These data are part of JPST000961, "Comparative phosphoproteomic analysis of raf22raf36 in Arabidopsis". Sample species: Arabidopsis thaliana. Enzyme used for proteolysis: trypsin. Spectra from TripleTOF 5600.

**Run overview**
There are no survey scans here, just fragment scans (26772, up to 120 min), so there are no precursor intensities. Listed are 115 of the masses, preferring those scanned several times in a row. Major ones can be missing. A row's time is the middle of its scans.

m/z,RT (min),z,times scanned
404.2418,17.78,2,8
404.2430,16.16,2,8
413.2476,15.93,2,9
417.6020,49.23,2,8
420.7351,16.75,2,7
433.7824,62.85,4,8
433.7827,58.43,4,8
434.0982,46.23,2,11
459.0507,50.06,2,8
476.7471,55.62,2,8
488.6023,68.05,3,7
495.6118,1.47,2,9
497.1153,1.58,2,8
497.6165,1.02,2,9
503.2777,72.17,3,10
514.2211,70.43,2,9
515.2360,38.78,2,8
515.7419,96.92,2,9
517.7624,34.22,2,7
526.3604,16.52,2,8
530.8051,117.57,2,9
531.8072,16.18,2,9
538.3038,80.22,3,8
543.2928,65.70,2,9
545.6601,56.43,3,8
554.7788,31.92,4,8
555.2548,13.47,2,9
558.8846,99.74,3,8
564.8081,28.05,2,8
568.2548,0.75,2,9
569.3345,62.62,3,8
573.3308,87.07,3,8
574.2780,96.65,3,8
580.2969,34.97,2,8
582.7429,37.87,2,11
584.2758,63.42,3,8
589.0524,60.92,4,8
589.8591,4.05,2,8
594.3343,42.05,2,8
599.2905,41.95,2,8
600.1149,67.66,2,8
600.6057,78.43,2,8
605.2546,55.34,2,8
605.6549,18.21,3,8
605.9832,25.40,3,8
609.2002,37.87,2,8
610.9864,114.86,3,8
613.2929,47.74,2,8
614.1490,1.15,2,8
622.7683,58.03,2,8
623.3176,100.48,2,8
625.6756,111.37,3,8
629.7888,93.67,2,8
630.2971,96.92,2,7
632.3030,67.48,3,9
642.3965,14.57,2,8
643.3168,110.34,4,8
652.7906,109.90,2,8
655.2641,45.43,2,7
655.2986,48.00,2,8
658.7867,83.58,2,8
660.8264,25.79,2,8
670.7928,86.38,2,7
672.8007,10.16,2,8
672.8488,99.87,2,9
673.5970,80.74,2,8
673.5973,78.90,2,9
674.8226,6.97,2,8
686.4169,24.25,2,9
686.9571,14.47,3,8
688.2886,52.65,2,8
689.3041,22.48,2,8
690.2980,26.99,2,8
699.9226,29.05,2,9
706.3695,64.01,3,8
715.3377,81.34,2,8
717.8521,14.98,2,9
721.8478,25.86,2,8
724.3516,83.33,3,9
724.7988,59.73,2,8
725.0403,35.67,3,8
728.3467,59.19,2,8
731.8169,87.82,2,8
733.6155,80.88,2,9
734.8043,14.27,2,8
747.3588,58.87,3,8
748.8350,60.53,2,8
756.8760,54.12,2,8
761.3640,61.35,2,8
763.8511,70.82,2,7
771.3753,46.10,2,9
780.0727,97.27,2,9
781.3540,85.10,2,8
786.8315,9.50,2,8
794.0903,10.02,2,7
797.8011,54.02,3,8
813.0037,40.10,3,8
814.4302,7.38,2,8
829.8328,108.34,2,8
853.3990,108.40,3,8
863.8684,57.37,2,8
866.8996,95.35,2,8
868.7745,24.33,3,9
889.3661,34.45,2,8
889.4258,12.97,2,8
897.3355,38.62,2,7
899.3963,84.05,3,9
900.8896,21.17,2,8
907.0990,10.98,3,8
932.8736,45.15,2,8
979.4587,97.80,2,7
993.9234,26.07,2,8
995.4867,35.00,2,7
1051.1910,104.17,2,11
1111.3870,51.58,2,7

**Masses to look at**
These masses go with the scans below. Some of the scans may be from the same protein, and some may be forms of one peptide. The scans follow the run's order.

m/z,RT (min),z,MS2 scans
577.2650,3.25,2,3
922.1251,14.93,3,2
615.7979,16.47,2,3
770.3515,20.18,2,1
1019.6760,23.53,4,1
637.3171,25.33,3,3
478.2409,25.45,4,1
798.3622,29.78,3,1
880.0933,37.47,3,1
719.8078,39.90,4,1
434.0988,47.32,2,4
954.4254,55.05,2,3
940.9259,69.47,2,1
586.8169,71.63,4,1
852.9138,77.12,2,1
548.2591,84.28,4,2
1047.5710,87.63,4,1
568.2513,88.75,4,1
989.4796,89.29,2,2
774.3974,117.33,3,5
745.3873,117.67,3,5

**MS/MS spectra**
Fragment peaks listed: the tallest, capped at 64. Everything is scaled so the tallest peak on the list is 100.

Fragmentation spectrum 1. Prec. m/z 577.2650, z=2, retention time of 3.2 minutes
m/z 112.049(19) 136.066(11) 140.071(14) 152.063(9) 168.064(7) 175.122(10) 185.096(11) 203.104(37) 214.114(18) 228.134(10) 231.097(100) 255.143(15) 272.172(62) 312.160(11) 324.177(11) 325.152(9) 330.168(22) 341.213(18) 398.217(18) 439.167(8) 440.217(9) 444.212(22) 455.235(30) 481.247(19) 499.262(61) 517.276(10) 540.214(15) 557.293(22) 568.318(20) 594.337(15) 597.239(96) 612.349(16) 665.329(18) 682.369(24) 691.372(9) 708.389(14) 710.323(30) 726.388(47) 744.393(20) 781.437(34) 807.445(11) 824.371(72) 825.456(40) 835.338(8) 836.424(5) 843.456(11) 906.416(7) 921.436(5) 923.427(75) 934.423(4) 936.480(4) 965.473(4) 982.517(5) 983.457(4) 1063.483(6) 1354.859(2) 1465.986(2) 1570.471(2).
Ion assignments:
- y(1), 175.12
- a(2), 203.10
- int(NL), 228.13
- b(2), 231.10
- y(2)-NH3, 255.14
- y(2), 272.17
- b(3)-H2O, 312.16
- b(3), 330.17
- y(3), 439.17
- b(4), 444.21
- y(5)-H3PO4, 499.26
- y(4), 540.21
- b(5), 557.29
- y(5), 597.24
- y(6)-H3PO4, 612.35
- y(6), 710.32
- y(7)-H3PO4, 726.39
- y(7), 824.37
- y(8)-H3PO4, 825.46
- y(8)-NH3, 906.42
- y(8), 923.43
Peptide: TEVNLGTS[+79.9663]PR
Confidence in the match: almost certain
Also possible: n/a

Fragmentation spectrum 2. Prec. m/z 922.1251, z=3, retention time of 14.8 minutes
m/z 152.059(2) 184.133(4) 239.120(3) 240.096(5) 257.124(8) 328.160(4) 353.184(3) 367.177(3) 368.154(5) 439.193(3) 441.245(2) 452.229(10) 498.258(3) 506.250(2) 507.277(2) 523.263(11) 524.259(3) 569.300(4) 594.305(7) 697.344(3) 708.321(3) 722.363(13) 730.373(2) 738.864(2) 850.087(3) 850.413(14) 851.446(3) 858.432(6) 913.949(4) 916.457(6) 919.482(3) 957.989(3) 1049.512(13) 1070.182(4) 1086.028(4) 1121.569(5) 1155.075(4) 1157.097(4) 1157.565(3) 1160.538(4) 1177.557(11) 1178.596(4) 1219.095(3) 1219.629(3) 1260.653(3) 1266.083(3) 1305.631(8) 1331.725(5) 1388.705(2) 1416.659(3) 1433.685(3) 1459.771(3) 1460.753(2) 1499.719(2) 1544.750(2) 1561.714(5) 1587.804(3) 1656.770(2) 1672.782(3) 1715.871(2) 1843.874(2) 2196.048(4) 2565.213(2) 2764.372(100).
Ion assignments:
- int(QQ), 257.12
- b(3), 328.16
- b(4)-NH3, 439.19
- y(4), 452.23
- y(5), 523.26
- b(5), 569.30
- y(6), 594.31
- y(7), 722.36
- b(12)^2, 730.37
- y(8), 850.41
- b(14)^2, 858.43
- y(16)^2, 913.95
- p-NH3^3, 916.46
- b(16)^2, 957.99
- y(10), 1049.51
- b(18)^2, 1086.03
- b(19)^2, 1121.57
- y(20)^2, 1155.08
- b(20)^2, 1157.10
- y(11)-NH3, 1160.54
- y(11), 1177.56
- y(21)^2, 1219.10
- y(12), 1305.63
- y(13)-NH3, 1416.66
- y(13), 1433.69
- y(14)-NH3, 1544.75
- b(13), 1587.80
- y(15)-NH3, 1672.78
- b(14), 1715.87
- y(19), 2196.05
- p, 2764.37
Peptide: AQQQLQLQHQQQQQQAQQAAGGYR
Confidence in the match: almost certain
Also possible: n/a

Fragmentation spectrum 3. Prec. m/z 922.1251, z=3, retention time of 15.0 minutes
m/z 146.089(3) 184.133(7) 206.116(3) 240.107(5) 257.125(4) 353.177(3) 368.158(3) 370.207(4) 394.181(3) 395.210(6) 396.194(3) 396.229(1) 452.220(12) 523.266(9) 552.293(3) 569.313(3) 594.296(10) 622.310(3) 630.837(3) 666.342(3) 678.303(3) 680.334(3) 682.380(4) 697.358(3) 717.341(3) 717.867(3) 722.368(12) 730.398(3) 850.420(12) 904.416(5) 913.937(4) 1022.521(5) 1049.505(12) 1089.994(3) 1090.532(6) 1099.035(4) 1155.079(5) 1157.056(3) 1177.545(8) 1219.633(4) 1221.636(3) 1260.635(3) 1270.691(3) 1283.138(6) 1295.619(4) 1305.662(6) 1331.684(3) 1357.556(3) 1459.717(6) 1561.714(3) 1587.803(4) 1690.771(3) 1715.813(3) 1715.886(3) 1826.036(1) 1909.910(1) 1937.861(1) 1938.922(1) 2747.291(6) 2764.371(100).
The same precursor as scan 2 and at about the same time. Shared peaks include scan 2's y(4), y(5), y(6), y(7), y(8), y(10), y(16)^2 and y(20)^2.
Ion assignments:
- int(AAGG), 257.13
- int(QQL), 370.21
- int(QHQ), 394.18
- y(3), 395.21
- y(4), 452.22
- y(5), 523.27
- b(5), 569.31
- y(6), 594.30
- b(11)^2, 666.34
- b(6)-NH3, 680.33
- b(6), 697.36
- y(13)^2, 717.34
- y(7), 722.37
- y(8), 850.42
- y(9)-NH3, 904.42
- y(16)^2, 913.94
- y(10), 1049.51
- y(20)^2, 1155.08
- b(20)^2, 1157.06
- y(22)^2, 1283.14
- b(23)^2, 1295.62
- b(11), 1331.68
- b(12), 1459.72
- b(13), 1587.80
- b(14), 1715.89
- y(17)-NH3, 1937.86
- p, 2764.37
Peptide: AQQQLQLQHQQQQQQAQQAAGGYR
Confidence in the match: almost certain
Also possible: n/a

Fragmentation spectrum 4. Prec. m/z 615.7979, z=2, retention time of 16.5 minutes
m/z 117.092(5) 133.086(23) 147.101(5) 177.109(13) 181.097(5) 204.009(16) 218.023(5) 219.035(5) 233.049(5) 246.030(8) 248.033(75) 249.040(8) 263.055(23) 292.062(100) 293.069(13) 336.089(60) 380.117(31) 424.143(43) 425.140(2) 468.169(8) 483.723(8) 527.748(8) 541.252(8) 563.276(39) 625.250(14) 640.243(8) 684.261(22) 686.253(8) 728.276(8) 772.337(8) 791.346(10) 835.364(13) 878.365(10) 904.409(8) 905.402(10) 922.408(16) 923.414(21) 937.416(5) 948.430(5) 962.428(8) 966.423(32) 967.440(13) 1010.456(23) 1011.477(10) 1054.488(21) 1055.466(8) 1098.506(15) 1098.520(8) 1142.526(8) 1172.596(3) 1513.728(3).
Ion assignments: nothing assigned
Peptide: unidentified

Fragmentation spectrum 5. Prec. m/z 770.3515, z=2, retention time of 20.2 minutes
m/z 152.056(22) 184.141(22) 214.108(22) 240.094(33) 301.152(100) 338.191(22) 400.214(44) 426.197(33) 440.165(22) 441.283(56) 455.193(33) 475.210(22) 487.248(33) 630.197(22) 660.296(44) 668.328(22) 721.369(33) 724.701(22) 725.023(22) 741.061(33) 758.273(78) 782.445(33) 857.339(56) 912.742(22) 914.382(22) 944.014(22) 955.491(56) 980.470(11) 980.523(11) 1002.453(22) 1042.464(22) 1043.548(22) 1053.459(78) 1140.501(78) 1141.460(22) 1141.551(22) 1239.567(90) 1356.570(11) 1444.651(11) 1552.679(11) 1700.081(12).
Ion assignments:
- b(3), 301.15
- b(4), 400.21
- y(5)-H3PO4, 475.21
- b(5), 487.25
- y(8)-H3PO4, 660.30
- p-H3PO4^2, 721.37
- y(8), 758.27
- b(8), 782.45
- y(9), 857.34
- y(11)-H3PO4, 955.49
- y(11), 1053.46
- y(12), 1140.50
- y(13), 1239.57
Peptide: NSVVSPVVGAGGDSS[+79.9663]K
Confidence in the match: about even
Also possible: NSVVSPVVGAGGDS[+79.9663]SK [less likely]
Positional isomers that this scan does not fully resolve.

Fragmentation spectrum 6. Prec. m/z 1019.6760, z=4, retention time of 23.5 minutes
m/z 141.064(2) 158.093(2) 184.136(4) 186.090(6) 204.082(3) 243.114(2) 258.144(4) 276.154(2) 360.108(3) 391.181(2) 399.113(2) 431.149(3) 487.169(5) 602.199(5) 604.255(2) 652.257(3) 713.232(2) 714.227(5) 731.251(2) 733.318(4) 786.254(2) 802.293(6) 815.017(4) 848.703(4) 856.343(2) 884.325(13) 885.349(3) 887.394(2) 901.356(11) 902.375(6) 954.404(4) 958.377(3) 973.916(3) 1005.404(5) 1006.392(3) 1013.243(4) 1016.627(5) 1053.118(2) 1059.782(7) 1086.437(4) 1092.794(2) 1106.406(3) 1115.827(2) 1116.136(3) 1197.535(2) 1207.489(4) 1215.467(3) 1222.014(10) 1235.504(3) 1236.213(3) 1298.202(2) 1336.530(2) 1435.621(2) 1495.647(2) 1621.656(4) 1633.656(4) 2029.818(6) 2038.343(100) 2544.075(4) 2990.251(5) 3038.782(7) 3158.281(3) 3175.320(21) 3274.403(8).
Ion assignments:
- a(2), 158.09
- b(2), 186.09
- b(3), 243.11
- y(2)-H2O, 258.14
- y(2), 276.15
- y(3), 391.18
- b(5), 487.17
- b(6), 602.20
- y(10)^2, 604.26
- y(5), 652.26
- b(7)-H2O, 713.23
- b(7)-NH3, 714.23
- b(7), 731.25
- b(8), 802.29
- y(22)^3, 815.02
- y(23)^3, 848.70
- b(9)-NH3, 884.33
- b(9), 901.36
- y(16)-H2O^2, 902.38
- y(26)^3, 954.40
- b(10), 958.38
- y(8), 1005.40
- b(11), 1086.44
- y(31)^3, 1115.83
- y(10), 1207.49
- b(12), 1215.47
- y(22)^2, 1222.01
- y(34)^3, 1235.50
- y(11), 1336.53
- y(12), 1435.62
- y(27)^2, 1495.65
- y(14), 1621.66
- b(16), 1633.66
- p^2, 2038.34
- y(23), 2544.08
- y(27), 2990.25
- b(31), 3158.28
- y(29), 3175.32
- y(30), 3274.40
Peptide: NAGEDDEAVGQETTDTPENGHSTVGEVETTSHETC[+57.0215]DEK
Confidence in the match: almost certain
Also possible: n/a

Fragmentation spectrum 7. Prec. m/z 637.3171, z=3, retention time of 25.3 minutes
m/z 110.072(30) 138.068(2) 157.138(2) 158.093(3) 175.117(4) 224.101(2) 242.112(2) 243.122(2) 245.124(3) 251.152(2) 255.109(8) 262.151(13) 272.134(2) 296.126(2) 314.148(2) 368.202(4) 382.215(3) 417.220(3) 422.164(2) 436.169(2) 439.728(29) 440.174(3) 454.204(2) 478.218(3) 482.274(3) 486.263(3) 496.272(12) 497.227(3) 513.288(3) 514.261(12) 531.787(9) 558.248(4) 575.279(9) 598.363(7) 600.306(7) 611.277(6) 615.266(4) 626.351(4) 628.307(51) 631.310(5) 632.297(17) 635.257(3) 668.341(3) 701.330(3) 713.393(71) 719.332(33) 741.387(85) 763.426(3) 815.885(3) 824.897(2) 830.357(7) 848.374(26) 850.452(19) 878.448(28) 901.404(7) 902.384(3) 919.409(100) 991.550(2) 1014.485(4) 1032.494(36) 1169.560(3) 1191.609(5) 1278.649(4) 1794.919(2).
Ion assignments:
- immonium H, 110.07
- y(1)-NH3, 158.09
- y(1), 175.12
- int(SGP-H2O), 224.10
- int(SGP), 242.11
- y(2)-NH3, 245.12
- int(IH), 251.15
- b(2)-NH3, 255.11
- y(2), 262.15
- b(2), 272.13
- b(7)^2, 439.73
- y(4), 478.22
- a(4), 486.26
- b(8)^2, 496.27
- b(4)-NH3, 497.23
- b(4), 514.26
- b(9)^2, 531.79
- y(5)-NH3, 558.25
- y(5), 575.28
- a(5), 600.31
- b(5)-NH3, 611.28
- y(6)-NH3, 615.27
- b(5), 628.31
- p-H2O^3, 631.31
- y(6), 632.30
- b(12)^2, 668.34
- y(7)-H2O, 701.33
- a(6), 713.39
- y(7), 719.33
- b(6), 741.39
- b(15)-H2O^2, 815.89
- b(15)^2, 824.90
- y(8)-H2O, 830.36
- y(8), 848.37
- a(7), 850.45
- b(7), 878.45
- y(9)-H2O, 901.40
- y(9)-NH3, 902.38
- y(9), 919.41
- y(10)-H2O, 1014.49
- y(10), 1032.49
- y(11), 1169.56
- b(10), 1191.61
- b(11), 1278.65
- y(16), 1794.92
Peptide: DRLENIHIAESGPSESR
Confidence in the match: almost certain
Also possible: n/a

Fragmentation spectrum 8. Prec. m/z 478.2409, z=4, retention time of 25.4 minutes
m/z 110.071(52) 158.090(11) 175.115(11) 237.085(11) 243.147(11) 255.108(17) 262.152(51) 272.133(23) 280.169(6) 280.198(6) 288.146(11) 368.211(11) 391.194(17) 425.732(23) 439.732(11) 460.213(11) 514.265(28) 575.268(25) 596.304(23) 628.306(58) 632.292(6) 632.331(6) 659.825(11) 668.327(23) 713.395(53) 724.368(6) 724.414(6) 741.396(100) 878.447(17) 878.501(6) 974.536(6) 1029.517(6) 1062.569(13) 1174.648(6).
Same neutral mass as scan 7, at another charge and at about the same time. The peaks in common include scan 7's b(5), b(6), b(7), b(7)^2, b(12)^2, y(2), y(5) and y(6).
Ion assignments:
- immonium H, 110.07
- y(1)-NH3, 158.09
- b(2)-NH3, 255.11
- y(2), 262.15
- b(2), 272.13
- y(5)^2, 288.15
- y(3), 391.19
- b(7)^2, 439.73
- y(9)^2, 460.21
- b(4), 514.27
- y(5), 575.27
- b(10)^2, 596.30
- b(5), 628.31
- y(6), 632.29
- b(12)-NH3^2, 659.83
- b(12)^2, 668.33
- a(6), 713.40
- b(6)-NH3, 724.37
- b(6), 741.40
- b(7), 878.45
- b(9), 1062.57
Peptide: DRLENIHIAESGPSESR
Confidence in the match: almost certain
Also possible: n/a

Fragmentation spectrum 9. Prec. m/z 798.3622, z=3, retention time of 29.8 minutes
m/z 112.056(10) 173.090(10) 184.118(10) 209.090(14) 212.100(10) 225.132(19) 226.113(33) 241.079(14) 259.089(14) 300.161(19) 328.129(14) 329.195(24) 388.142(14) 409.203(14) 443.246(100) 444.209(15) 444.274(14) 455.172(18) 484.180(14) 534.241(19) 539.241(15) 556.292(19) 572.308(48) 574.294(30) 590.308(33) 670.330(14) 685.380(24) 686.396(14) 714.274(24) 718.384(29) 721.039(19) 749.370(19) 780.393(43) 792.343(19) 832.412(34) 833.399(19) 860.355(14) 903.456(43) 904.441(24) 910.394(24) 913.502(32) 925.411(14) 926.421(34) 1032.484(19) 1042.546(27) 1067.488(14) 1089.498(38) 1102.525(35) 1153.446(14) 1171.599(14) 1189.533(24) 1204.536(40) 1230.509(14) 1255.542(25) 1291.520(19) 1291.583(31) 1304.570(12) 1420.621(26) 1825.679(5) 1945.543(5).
Ion assignments:
- b(2)-H2O, 225.13
- y(3), 329.20
- b(5)-H2O, 556.29
- b(5), 574.29
- y(5), 590.31
- y(7), 832.41
- y(8), 903.46
- y(17)^2, 910.39
- y(9), 1032.48
- y(10), 1089.50
- b(10), 1102.53
- b(11), 1189.53
- y(11), 1204.54
- y(12), 1291.58
- b(12), 1304.57
- y(13), 1420.62
Peptide: NKPSFPNSTESN[+0.9840]GEANQFNGPR
Confidence in the match: highly likely
Also possible: n/a

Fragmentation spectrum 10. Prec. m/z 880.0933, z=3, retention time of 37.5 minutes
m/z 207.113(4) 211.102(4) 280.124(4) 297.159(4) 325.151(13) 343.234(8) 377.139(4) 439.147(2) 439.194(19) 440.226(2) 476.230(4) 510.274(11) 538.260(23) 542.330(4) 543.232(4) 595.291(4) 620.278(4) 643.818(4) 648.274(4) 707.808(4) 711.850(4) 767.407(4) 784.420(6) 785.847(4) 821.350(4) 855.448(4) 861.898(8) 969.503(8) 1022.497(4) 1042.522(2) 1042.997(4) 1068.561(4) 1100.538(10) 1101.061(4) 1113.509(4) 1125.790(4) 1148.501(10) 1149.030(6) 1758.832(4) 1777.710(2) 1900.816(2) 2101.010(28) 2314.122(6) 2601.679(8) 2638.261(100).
Ion assignments:
- a(3), 297.16
- b(3), 325.15
- y(3), 343.23
- b(4), 439.19
- b(5), 538.26
- y(5), 542.33
- b(6), 595.29
- y(7)-NH3, 767.41
- y(7), 784.42
- b(14)^2, 785.85
- y(9), 969.50
- y(18)^2, 1022.50
- y(20)^2, 1100.54
- y(19), 2101.01
- y(21), 2314.12
- p, 2638.26
Peptide: [-17.0265]-QNVNVGSEINHEHEVNANQQAPVK
Confidence in the match: highly likely
Also possible: n/a

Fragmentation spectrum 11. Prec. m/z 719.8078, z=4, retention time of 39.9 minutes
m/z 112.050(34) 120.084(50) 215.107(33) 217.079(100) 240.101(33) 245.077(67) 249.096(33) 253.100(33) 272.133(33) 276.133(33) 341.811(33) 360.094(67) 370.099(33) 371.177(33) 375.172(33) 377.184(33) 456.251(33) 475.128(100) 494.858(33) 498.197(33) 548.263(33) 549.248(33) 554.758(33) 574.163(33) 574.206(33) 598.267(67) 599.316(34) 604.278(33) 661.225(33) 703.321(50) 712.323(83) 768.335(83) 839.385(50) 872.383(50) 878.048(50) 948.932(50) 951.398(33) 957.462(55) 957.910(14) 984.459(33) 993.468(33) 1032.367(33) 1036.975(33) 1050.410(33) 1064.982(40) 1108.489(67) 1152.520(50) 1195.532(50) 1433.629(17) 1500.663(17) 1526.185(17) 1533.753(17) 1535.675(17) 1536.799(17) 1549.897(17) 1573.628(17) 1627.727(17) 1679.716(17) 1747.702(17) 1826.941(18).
Ion assignments:
- immonium F, 120.08
- a(2), 217.08
- b(2), 245.08
- int(FQ), 276.13
- b(4), 475.13
- y(9)^2, 554.76
- b(5), 574.21
- y(10)^2, 598.27
- y(5), 599.32
- b(6), 661.23
- y(12)-H2O^2, 703.32
- y(12)^2, 712.32
- y(21)^3, 768.34
- y(7)-NH3, 839.39
- y(24)^3, 878.05
- y(16)-NH3^2, 948.93
- y(17)-NH3^2, 984.46
- b(11)-H2O, 1032.37
- y(19)^2, 1064.98
- y(9), 1108.49
- y(10), 1195.53
Peptide: DEDDVSSGSASFQQLDSHDQEVSHEK
Confidence in the match: highly likely
Also possible: n/a

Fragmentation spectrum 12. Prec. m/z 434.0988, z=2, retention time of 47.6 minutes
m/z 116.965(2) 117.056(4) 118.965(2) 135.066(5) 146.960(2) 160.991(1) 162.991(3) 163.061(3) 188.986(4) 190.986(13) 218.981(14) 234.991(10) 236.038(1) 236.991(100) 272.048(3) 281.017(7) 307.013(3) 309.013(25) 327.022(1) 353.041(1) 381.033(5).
Ion assignments: nothing assigned
Peptide: unidentified

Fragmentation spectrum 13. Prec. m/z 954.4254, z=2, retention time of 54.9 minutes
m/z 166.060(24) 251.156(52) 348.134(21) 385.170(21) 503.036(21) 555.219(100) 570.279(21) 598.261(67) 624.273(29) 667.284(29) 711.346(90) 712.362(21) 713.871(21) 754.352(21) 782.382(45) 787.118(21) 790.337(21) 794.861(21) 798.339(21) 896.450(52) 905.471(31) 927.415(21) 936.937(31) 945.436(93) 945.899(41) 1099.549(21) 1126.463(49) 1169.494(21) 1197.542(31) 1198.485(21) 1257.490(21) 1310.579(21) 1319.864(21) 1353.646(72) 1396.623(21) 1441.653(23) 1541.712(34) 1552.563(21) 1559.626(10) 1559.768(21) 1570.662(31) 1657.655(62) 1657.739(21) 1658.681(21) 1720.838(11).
Ion assignments:
- y(5), 555.22
- b(5), 598.26
- b(6), 711.35
- b(7), 782.38
- p-NH3^2, 945.90
- y(10), 1126.46
- b(10), 1169.49
- y(12), 1310.58
- b(12), 1353.65
- y(14), 1570.66
Peptide: LHSEMIAEEEAIGSS[+79.9663]PK
Confidence in the match: more likely than not
Also possible: LHSEMIAEEEAIGS[+79.9663]SPK [less likely]
Positional isomers that this scan does not fully resolve.

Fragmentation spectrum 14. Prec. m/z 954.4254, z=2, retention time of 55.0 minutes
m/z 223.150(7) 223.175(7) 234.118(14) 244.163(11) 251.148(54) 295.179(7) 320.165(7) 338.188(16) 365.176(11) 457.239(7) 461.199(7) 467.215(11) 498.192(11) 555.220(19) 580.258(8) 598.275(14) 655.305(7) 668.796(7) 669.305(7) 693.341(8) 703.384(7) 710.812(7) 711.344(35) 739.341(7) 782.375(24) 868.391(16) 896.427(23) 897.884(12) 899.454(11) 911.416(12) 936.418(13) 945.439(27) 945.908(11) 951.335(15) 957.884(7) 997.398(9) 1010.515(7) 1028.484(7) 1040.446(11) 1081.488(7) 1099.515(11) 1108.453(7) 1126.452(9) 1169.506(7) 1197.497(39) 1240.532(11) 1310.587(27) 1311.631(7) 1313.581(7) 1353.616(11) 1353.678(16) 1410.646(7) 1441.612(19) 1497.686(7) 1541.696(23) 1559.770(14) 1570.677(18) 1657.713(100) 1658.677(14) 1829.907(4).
Ion assignments:
- a(2), 223.15
- y(2), 244.16
- b(2), 251.15
- b(3)-H2O, 320.17
- b(3), 338.19
- y(5)-H3PO4, 457.24
- b(4), 467.22
- y(4), 498.19
- y(5), 555.22
- b(5)-H2O, 580.26
- b(5), 598.28
- b(6)-H2O, 693.34
- b(6), 711.34
- y(7), 739.34
- b(7), 782.38
- y(8), 868.39
- y(16)^2, 897.88
- y(9)-H3PO4, 899.45
- b(8), 911.42
- p-H2O^2, 945.44
- p-NH3^2, 945.91
- y(9), 997.40
- y(10)-H3PO4, 1028.48
- b(9), 1040.45
- y(11)-H3PO4, 1099.52
- y(10)-H2O, 1108.45
- y(10), 1126.45
- b(10), 1169.51
- y(11), 1197.50
- b(11), 1240.53
- y(12), 1310.59
- b(12), 1353.62
- b(13), 1410.65
- y(13), 1441.61
- b(14), 1497.69
- y(14), 1570.68
- y(15), 1657.71
Peptide: LHSEMIAEEEAIGSS[+79.9663]PK
Confidence in the match: highly likely
Also possible: LHSEMIAEEEAIGS[+79.9663]SPK [less likely]
Positional isomers that this scan does not fully resolve.

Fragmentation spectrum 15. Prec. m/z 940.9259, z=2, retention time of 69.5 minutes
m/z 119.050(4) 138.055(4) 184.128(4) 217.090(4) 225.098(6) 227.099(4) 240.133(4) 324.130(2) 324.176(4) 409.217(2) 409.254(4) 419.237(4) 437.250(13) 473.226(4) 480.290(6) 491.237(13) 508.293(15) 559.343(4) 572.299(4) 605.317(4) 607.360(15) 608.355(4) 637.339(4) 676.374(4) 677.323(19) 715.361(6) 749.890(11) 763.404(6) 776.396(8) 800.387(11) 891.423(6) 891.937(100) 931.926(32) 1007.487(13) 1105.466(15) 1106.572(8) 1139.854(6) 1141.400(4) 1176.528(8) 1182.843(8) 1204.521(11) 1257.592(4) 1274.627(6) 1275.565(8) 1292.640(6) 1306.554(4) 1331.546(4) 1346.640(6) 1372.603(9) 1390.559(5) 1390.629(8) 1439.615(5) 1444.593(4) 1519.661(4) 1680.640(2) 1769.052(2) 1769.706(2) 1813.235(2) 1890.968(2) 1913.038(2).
Ion assignments:
- int(SH), 225.10
- int(LSHA), 409.22
- a(4), 409.25
- b(4)-H2O, 419.24
- b(4), 437.25
- b(5), 508.29
- b(6), 607.36
- b(7)-H3PO4, 676.37
- y(6), 677.32
- b(14)-H3PO4^2, 715.36
- y(7), 776.40
- y(8), 891.42
- p-H3PO4^2, 891.94
- p-H2O^2, 931.93
- b(10)-H3PO4, 1007.49
- b(10), 1105.47
- y(11)-H3PO4, 1176.53
- b(11), 1204.52
- y(12)-H3PO4, 1275.57
- b(13)-H3PO4, 1292.64
- y(13)-H3PO4, 1346.64
- b(13)-H2O, 1372.60
- b(13), 1390.63
- y(13), 1444.59
Peptide: VLSHAVS[+79.9663]ESDVSVHSTF
Confidence in the match: highly likely
Also possible: VLSHAVSES[+79.9663]DVSVHSTF [less likely]
Positional isomers that this scan does not fully resolve.

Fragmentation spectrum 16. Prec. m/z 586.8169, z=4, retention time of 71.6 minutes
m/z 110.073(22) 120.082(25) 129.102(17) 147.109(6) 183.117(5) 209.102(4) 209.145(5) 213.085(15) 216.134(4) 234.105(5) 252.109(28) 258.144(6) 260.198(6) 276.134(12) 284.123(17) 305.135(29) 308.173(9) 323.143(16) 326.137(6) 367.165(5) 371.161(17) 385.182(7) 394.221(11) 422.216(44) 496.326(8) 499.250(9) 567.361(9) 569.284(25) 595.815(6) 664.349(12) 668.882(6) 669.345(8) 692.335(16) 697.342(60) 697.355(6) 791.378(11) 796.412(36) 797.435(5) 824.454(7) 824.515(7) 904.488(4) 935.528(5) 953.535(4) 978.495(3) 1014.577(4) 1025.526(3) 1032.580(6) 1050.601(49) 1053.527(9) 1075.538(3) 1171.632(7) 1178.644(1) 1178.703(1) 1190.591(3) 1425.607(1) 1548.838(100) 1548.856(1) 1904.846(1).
Ion assignments:
- immonium H, 110.07
- immonium F, 120.08
- y(1)-H2O, 129.10
- int(AH), 209.10
- int(SK), 216.13
- b(2), 252.11
- int(GTV), 258.14
- y(2), 260.20
- int(FQ), 276.13
- int(PDA), 284.12
- b(3)-H2O, 305.14
- int(VAH), 308.17
- b(3), 323.14
- a(4), 394.22
- b(4), 422.22
- y(4), 496.33
- int(PDASK), 499.25
- y(5), 567.36
- b(5), 569.28
- y(13)^2, 668.88
- a(6), 669.35
- b(6), 697.34
- b(7), 796.41
- y(16)^2, 824.45
- y(8), 824.52
- y(9)-H2O, 935.53
- y(9), 953.54
- y(10)-H2O, 1032.58
- y(10), 1050.60
- y(11), 1178.70
- y(15), 1548.84
Peptide: HNAVFQVPDASKPEGTVAHVLK
Confidence in the match: almost certain
Also possible: n/a

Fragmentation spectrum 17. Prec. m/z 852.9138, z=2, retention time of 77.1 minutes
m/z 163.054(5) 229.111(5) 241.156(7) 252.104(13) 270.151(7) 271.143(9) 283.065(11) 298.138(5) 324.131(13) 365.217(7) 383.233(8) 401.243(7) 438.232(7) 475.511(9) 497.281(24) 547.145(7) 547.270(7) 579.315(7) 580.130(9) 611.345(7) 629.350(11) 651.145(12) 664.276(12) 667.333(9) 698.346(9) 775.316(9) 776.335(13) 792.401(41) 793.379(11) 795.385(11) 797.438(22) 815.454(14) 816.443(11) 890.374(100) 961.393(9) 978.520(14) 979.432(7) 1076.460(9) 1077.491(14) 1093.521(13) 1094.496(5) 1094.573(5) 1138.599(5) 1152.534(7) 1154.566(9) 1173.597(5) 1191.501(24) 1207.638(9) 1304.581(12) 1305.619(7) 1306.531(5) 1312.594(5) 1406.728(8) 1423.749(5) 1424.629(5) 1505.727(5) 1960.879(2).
Ion assignments:
- b(4)-H2O, 383.23
- b(4), 401.24
- y(4), 497.28
- y(10)-H3PO4^2, 547.27
- b(6)-H2O, 611.35
- b(6), 629.35
- y(5), 664.28
- y(6)-H2O, 775.32
- y(7)-H3PO4, 792.40
- b(14)^2, 795.39
- b(8)-H2O, 797.44
- b(8), 815.45
- y(7), 890.37
- y(9), 1076.46
- y(10)-H3PO4, 1093.52
- y(10), 1191.50
- b(12)-H3PO4, 1207.64
- y(11), 1304.58
- b(12), 1305.62
- y(13)-H3PO4, 1406.73
Peptide: VTSIIDSVPES[+79.9663]PQRP
Confidence in the match: almost certain
Also possible: n/a

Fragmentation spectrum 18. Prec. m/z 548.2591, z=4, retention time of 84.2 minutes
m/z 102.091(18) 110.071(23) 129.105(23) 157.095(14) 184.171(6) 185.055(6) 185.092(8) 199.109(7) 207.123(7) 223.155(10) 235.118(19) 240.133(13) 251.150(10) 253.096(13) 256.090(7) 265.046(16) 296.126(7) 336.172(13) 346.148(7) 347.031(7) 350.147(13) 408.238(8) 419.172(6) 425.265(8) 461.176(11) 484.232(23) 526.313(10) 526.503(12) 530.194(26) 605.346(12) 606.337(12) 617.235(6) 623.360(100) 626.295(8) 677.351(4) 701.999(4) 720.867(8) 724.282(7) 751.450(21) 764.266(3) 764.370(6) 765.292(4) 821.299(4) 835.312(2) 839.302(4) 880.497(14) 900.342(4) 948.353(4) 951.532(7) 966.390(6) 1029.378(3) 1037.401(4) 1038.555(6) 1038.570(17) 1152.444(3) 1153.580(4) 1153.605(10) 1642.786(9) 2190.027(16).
Ion assignments:
- immonium H, 110.07
- a(2), 157.10
- b(2), 185.09
- int(PT), 199.11
- int(PH-CO), 207.12
- int(HI-CO), 223.16
- int(PH), 235.12
- int(HI), 251.15
- b(3)-H2O, 296.13
- int(PHD), 350.15
- y(3)-NH3, 408.24
- b(8)^2, 419.17
- y(3), 425.27
- y(4), 526.31
- y(5)-H2O, 605.35
- y(5)-NH3, 606.34
- y(5), 623.36
- y(17)^3, 626.30
- y(12)^2, 677.35
- y(13)^2, 720.87
- y(6), 751.45
- y(14)^2, 764.37
- y(7), 880.50
- b(9)-H2O, 948.35
- y(8), 951.53
- b(9), 966.39
- b(10), 1037.40
- y(9), 1038.57
- b(11), 1152.44
- y(10), 1153.61
- y(15), 1642.79
Peptide: SPEPHDSSEADSAEKPTHIR
Confidence in the match: almost certain
Also possible: n/a

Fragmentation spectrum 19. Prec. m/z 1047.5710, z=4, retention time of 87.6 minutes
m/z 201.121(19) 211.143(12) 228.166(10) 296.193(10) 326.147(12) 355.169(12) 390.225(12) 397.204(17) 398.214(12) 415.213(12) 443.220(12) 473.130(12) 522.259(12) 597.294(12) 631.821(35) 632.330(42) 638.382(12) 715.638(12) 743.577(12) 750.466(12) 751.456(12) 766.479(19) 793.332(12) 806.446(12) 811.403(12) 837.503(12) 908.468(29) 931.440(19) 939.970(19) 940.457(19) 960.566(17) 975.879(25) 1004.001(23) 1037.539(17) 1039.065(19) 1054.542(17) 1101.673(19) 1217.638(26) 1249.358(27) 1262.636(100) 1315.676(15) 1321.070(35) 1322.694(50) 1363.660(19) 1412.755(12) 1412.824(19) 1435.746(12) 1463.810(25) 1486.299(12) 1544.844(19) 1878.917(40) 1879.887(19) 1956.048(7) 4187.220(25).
Ion assignments:
- a(2), 201.12
- int(LP), 211.14
- b(4), 443.22
- b(5)-H2O, 522.26
- y(10)^2, 631.82
- int(PLLSQV), 638.38
- y(7), 908.47
- y(16)-NH3^2, 931.44
- y(16)^2, 939.97
- b(29)^3, 975.88
- y(17)^2, 1004.00
- y(8), 1037.54
- y(21)^2, 1217.64
- y(10), 1262.64
- y(23)^2, 1322.69
- y(11), 1363.66
- b(15)-H2O, 1412.76
- y(26)^2, 1486.30
- y(16), 1878.92
- p, 4187.22
Peptide: EVDVPVVGGHAGVTILPLLSQVKPPSSFTPQEIEYLTNR
Confidence in the match: highly likely
Also possible: n/a

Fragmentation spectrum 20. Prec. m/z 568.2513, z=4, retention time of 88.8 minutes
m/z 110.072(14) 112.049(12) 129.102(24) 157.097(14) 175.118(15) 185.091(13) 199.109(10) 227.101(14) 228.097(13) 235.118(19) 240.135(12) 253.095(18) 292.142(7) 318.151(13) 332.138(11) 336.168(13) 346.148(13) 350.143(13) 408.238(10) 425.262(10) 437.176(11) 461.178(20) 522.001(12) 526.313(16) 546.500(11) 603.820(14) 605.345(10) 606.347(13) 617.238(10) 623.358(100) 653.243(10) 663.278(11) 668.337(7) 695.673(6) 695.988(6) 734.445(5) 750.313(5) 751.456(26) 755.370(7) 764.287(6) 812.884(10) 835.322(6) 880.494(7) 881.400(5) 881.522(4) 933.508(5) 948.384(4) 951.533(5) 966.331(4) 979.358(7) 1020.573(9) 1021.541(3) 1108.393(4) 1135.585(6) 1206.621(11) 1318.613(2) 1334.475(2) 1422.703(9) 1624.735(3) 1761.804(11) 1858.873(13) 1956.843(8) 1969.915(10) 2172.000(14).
Compared with scan 18, the neutral mass is about 79.97 Da heavier. Recurring here: scan 18's b(2), y(3), y(4), y(5), y(6), y(7) and y(8).
Ion assignments:
- immonium H, 110.07
- a(2), 157.10
- y(1), 175.12
- b(2), 185.09
- int(PE), 227.10
- int(PH), 235.12
- b(6)^2, 332.14
- int(PTH), 336.17
- int(PHD), 350.14
- y(3)-NH3, 408.24
- y(3), 425.26
- int(PHDS), 437.18
- y(4), 526.31
- y(11)-H3PO4^2, 603.82
- y(5)-H2O, 605.35
- y(5)-NH3, 606.35
- y(5), 623.36
- b(6), 663.28
- y(12)-H3PO4^2, 668.34
- b(7), 750.31
- y(6), 751.46
- y(14)-H3PO4^2, 755.37
- y(15)-H3PO4^2, 812.88
- y(7), 880.49
- y(16)-H3PO4^2, 881.40
- y(8)-H2O, 933.51
- b(9)-H2O, 948.38
- y(8), 951.53
- y(9)-H3PO4, 1020.57
- y(10)-H3PO4, 1135.59
- y(11)-H3PO4, 1206.62
- y(13)-H3PO4, 1422.70
- y(15)-H3PO4, 1624.74
- y(16)-H3PO4, 1761.80
- y(17)-H3PO4, 1858.87
- y(17), 1956.84
Peptide: SPEPHDSSEADS[+79.9663]AEKPTHIR
Confidence in the match: almost certain
Also possible: n/a

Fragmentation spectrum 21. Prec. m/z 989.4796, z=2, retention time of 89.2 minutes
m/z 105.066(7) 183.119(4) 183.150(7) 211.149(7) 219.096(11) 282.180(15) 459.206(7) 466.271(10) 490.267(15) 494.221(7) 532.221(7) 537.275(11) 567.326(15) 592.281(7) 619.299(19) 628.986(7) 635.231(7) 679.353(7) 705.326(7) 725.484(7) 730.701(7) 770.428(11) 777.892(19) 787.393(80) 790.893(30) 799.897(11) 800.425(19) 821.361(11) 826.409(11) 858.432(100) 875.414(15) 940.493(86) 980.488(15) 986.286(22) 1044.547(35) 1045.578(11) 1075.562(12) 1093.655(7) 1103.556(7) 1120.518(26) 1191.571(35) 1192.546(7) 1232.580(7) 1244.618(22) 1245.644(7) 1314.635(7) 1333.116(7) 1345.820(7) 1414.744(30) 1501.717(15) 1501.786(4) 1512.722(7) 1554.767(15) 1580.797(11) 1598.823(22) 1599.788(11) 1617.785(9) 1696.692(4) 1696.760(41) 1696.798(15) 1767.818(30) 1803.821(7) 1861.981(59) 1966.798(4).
Ion assignments:
- a(2), 183.15
- b(3), 282.18
- b(5), 466.27
- y(4), 490.27
- y(5), 619.30
- y(7), 787.39
- y(16)-H3PO4^2, 799.90
- y(8), 858.43
- y(17)-H2O^2, 875.41
- p-H3PO4^2, 940.49
- p-H2O^2, 980.49
- y(10), 1044.55
- b(11), 1120.52
- b(12), 1191.57
- y(14)-H3PO4, 1414.74
- y(14), 1512.72
- y(16)-H3PO4, 1598.82
- y(16), 1696.80
- y(17), 1767.82
- b(18), 1803.82
Peptide: PLAPSTS[+79.9663]SLSVAPAESEVR
Confidence in the match: about even
Also possible: PLAPSTSS[+79.9663]LSVAPAESEVR [less likely]; PLAPST[+79.9663]SSLSVAPAESEVR [less likely]
Positional isomers that this scan does not fully resolve.

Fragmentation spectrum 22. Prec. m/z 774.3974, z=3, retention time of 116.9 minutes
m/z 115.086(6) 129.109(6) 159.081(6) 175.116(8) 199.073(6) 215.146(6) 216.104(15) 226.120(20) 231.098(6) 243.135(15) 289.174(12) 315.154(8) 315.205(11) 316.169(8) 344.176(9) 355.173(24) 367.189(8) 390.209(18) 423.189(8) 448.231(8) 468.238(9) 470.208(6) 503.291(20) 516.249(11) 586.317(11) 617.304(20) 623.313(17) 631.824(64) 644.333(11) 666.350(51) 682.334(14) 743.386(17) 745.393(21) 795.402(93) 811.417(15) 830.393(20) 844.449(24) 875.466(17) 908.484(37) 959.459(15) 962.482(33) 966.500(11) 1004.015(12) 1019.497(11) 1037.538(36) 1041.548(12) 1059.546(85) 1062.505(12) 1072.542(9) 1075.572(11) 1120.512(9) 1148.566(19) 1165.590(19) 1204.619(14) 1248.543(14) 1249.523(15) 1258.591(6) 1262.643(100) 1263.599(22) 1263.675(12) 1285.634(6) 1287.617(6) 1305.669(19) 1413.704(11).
Compared with scan 19, the neutral mass is about 1866.08 Da lighter. Recurring here: scan 19's y(7), y(8), y(10), y(10)^2 and y(17)^2.
Ion assignments:
- y(1), 175.12
- b(2)-NH3, 199.07
- int(PQ), 226.12
- int(EI), 243.14
- y(3), 390.21
- int(SSFT), 423.19
- y(4), 503.29
- int(PPSSF), 516.25
- y(10)-NH3^2, 623.31
- y(10)^2, 631.82
- y(5), 666.35
- y(6), 795.40
- b(8), 811.42
- y(7), 908.48
- b(17)^2, 966.50
- y(17)^2, 1004.02
- y(8), 1037.54
- b(10)-H2O, 1041.55
- b(10), 1059.55
- y(9)-NH3, 1148.57
- y(9), 1165.59
- y(10), 1262.64
- b(13), 1413.70
Peptide: SQVKPPSSFTPQEIEYLTNR
Confidence in the match: almost certain
Also possible: n/a

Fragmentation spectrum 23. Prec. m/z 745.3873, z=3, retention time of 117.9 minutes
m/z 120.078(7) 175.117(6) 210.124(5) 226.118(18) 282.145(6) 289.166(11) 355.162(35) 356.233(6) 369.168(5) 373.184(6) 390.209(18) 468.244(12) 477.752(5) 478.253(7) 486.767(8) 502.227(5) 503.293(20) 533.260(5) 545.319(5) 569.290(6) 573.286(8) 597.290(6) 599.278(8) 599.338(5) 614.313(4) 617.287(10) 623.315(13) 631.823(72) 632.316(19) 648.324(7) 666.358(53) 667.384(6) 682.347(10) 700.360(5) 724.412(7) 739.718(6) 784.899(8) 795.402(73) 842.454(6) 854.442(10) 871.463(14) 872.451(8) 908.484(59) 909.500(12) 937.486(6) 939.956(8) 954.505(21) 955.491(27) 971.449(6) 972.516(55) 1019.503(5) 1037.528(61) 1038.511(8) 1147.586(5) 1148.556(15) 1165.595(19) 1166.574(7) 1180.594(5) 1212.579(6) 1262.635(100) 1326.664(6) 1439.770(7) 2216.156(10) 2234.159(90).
Against scan 22, this peptide measures about 87.03 Da lighter. Recurring here: scan 22's y(4), y(5), y(6), y(7), y(8), y(9), y(10) and y(10)^2. Moved by the same mass: scan 22's b(10) to 972.52 (b(9) here), b(13) to 1326.66 (b(12) here).
Ion assignments:
- immonium F, 120.08
- y(1), 175.12
- b(2)-H2O, 210.12
- int(PQ), 226.12
- int(PPS), 282.15
- y(2), 289.17
- int(PQE), 355.16
- b(3), 356.23
- y(3)-NH3, 373.18
- y(3), 390.21
- int(PQEI), 468.24
- b(9)-H2O^2, 477.75
- b(9)-NH3^2, 478.25
- b(9)^2, 486.77
- y(4), 503.29
- int(PQEIE), 597.29
- y(10)-NH3^2, 623.32
- y(10)^2, 631.82
- y(5), 666.36
- y(11)^2, 682.35
- b(7), 724.41
- p-NH3^3, 739.72
- b(14)^2, 784.90
- y(6), 795.40
- b(8)-NH3, 854.44
- b(8), 871.46
- y(7), 908.48
- y(16)^2, 939.96
- b(9)-H2O, 954.51
- b(9)-NH3, 955.49
- b(9), 972.52
- y(8)-H2O, 1019.50
- y(8), 1037.53
- y(9)-H2O, 1147.59
- y(9)-NH3, 1148.56
- y(9), 1165.60
- b(11)-NH3, 1180.59
- y(10), 1262.64
- b(12), 1326.66
- b(13), 1439.77
- p, 2234.16
Peptide: QVKPPSSFTPQEIEYLTNR
Confidence in the match: almost certain
Also possible: n/a

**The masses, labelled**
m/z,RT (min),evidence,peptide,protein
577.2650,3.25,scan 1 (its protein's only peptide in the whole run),TEVNLGTS[+79.9663]PR,LUH (rests on one peptide)
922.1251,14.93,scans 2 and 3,AQQQLQLQHQQQQQQAQQAAGGYR,F15D2.27
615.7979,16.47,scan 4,not assigned,-
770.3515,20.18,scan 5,NSVVSPVVGAGGDSS[+79.9663]K (site uncertain),RS2Z33
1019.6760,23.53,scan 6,NAGEDDEAVGQETTDTPENGHSTVGEVETTSHETC[+57.0215]DEK,REC2
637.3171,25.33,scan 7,DRLENIHIAESGPSESR,F15D2.27
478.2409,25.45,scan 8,DRLENIHIAESGPSESR,F15D2.27
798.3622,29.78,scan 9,NKPSFPNSTESN[+0.9840]GEANQFNGPR,REC2
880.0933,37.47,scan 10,[-17.0265]-QNVNVGSEINHEHEVNANQQAPVK,F15D2.27
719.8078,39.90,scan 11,DEDDVSSGSASFQQLDSHDQEVSHEK,a variant or close relative of F15D2.27
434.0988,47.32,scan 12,not assigned,-
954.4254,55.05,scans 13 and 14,LHSEMIAEEEAIGSS[+79.9663]PK (site uncertain),SH3P1
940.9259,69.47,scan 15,VLSHAVS[+79.9663]ESDVSVHSTF (site uncertain),GAD1
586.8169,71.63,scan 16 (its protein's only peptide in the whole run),HNAVFQVPDASKPEGTVAHVLK,Mge2 (rests on one peptide)
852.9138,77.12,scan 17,VTSIIDSVPES[+79.9663]PQRP,TRX9
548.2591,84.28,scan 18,SPEPHDSSEADSAEKPTHIR,BTR1
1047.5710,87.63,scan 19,EVDVPVVGGHAGVTILPLLSQVKPPSSFTPQEIEYLTNR,PMDH2
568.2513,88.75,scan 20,SPEPHDSSEADS[+79.9663]AEKPTHIR,BTR1
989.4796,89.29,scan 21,PLAPSTS[+79.9663]SLSVAPAESEVR (site uncertain),F15D2.27
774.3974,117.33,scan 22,SQVKPPSSFTPQEIEYLTNR,PMDH2
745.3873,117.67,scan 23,QVKPPSSFTPQEIEYLTNR,PMDH2

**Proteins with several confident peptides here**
- Scans 2, 3, 7, 8, 10, 11 and 21: 5 peptides of Uncharacterized protein F15D2.27 (F15D2.27, Q9C7R5) or of its close relatives.
- Scans 6 and 9: 2 peptides of Protein REDUCED CHLOROPLAST COVERAGE 2 (REC2, F4JKH6). These scans cover residues 1647-1668 and 1757-1794 of its 1819 residues.
- Scans 19, 22 and 23: 3 peptides of Malate dehydrogenase 2, peroxisomal (PMDH2, Q9ZP05). These scans cover residues 209-247 of its 354 residues.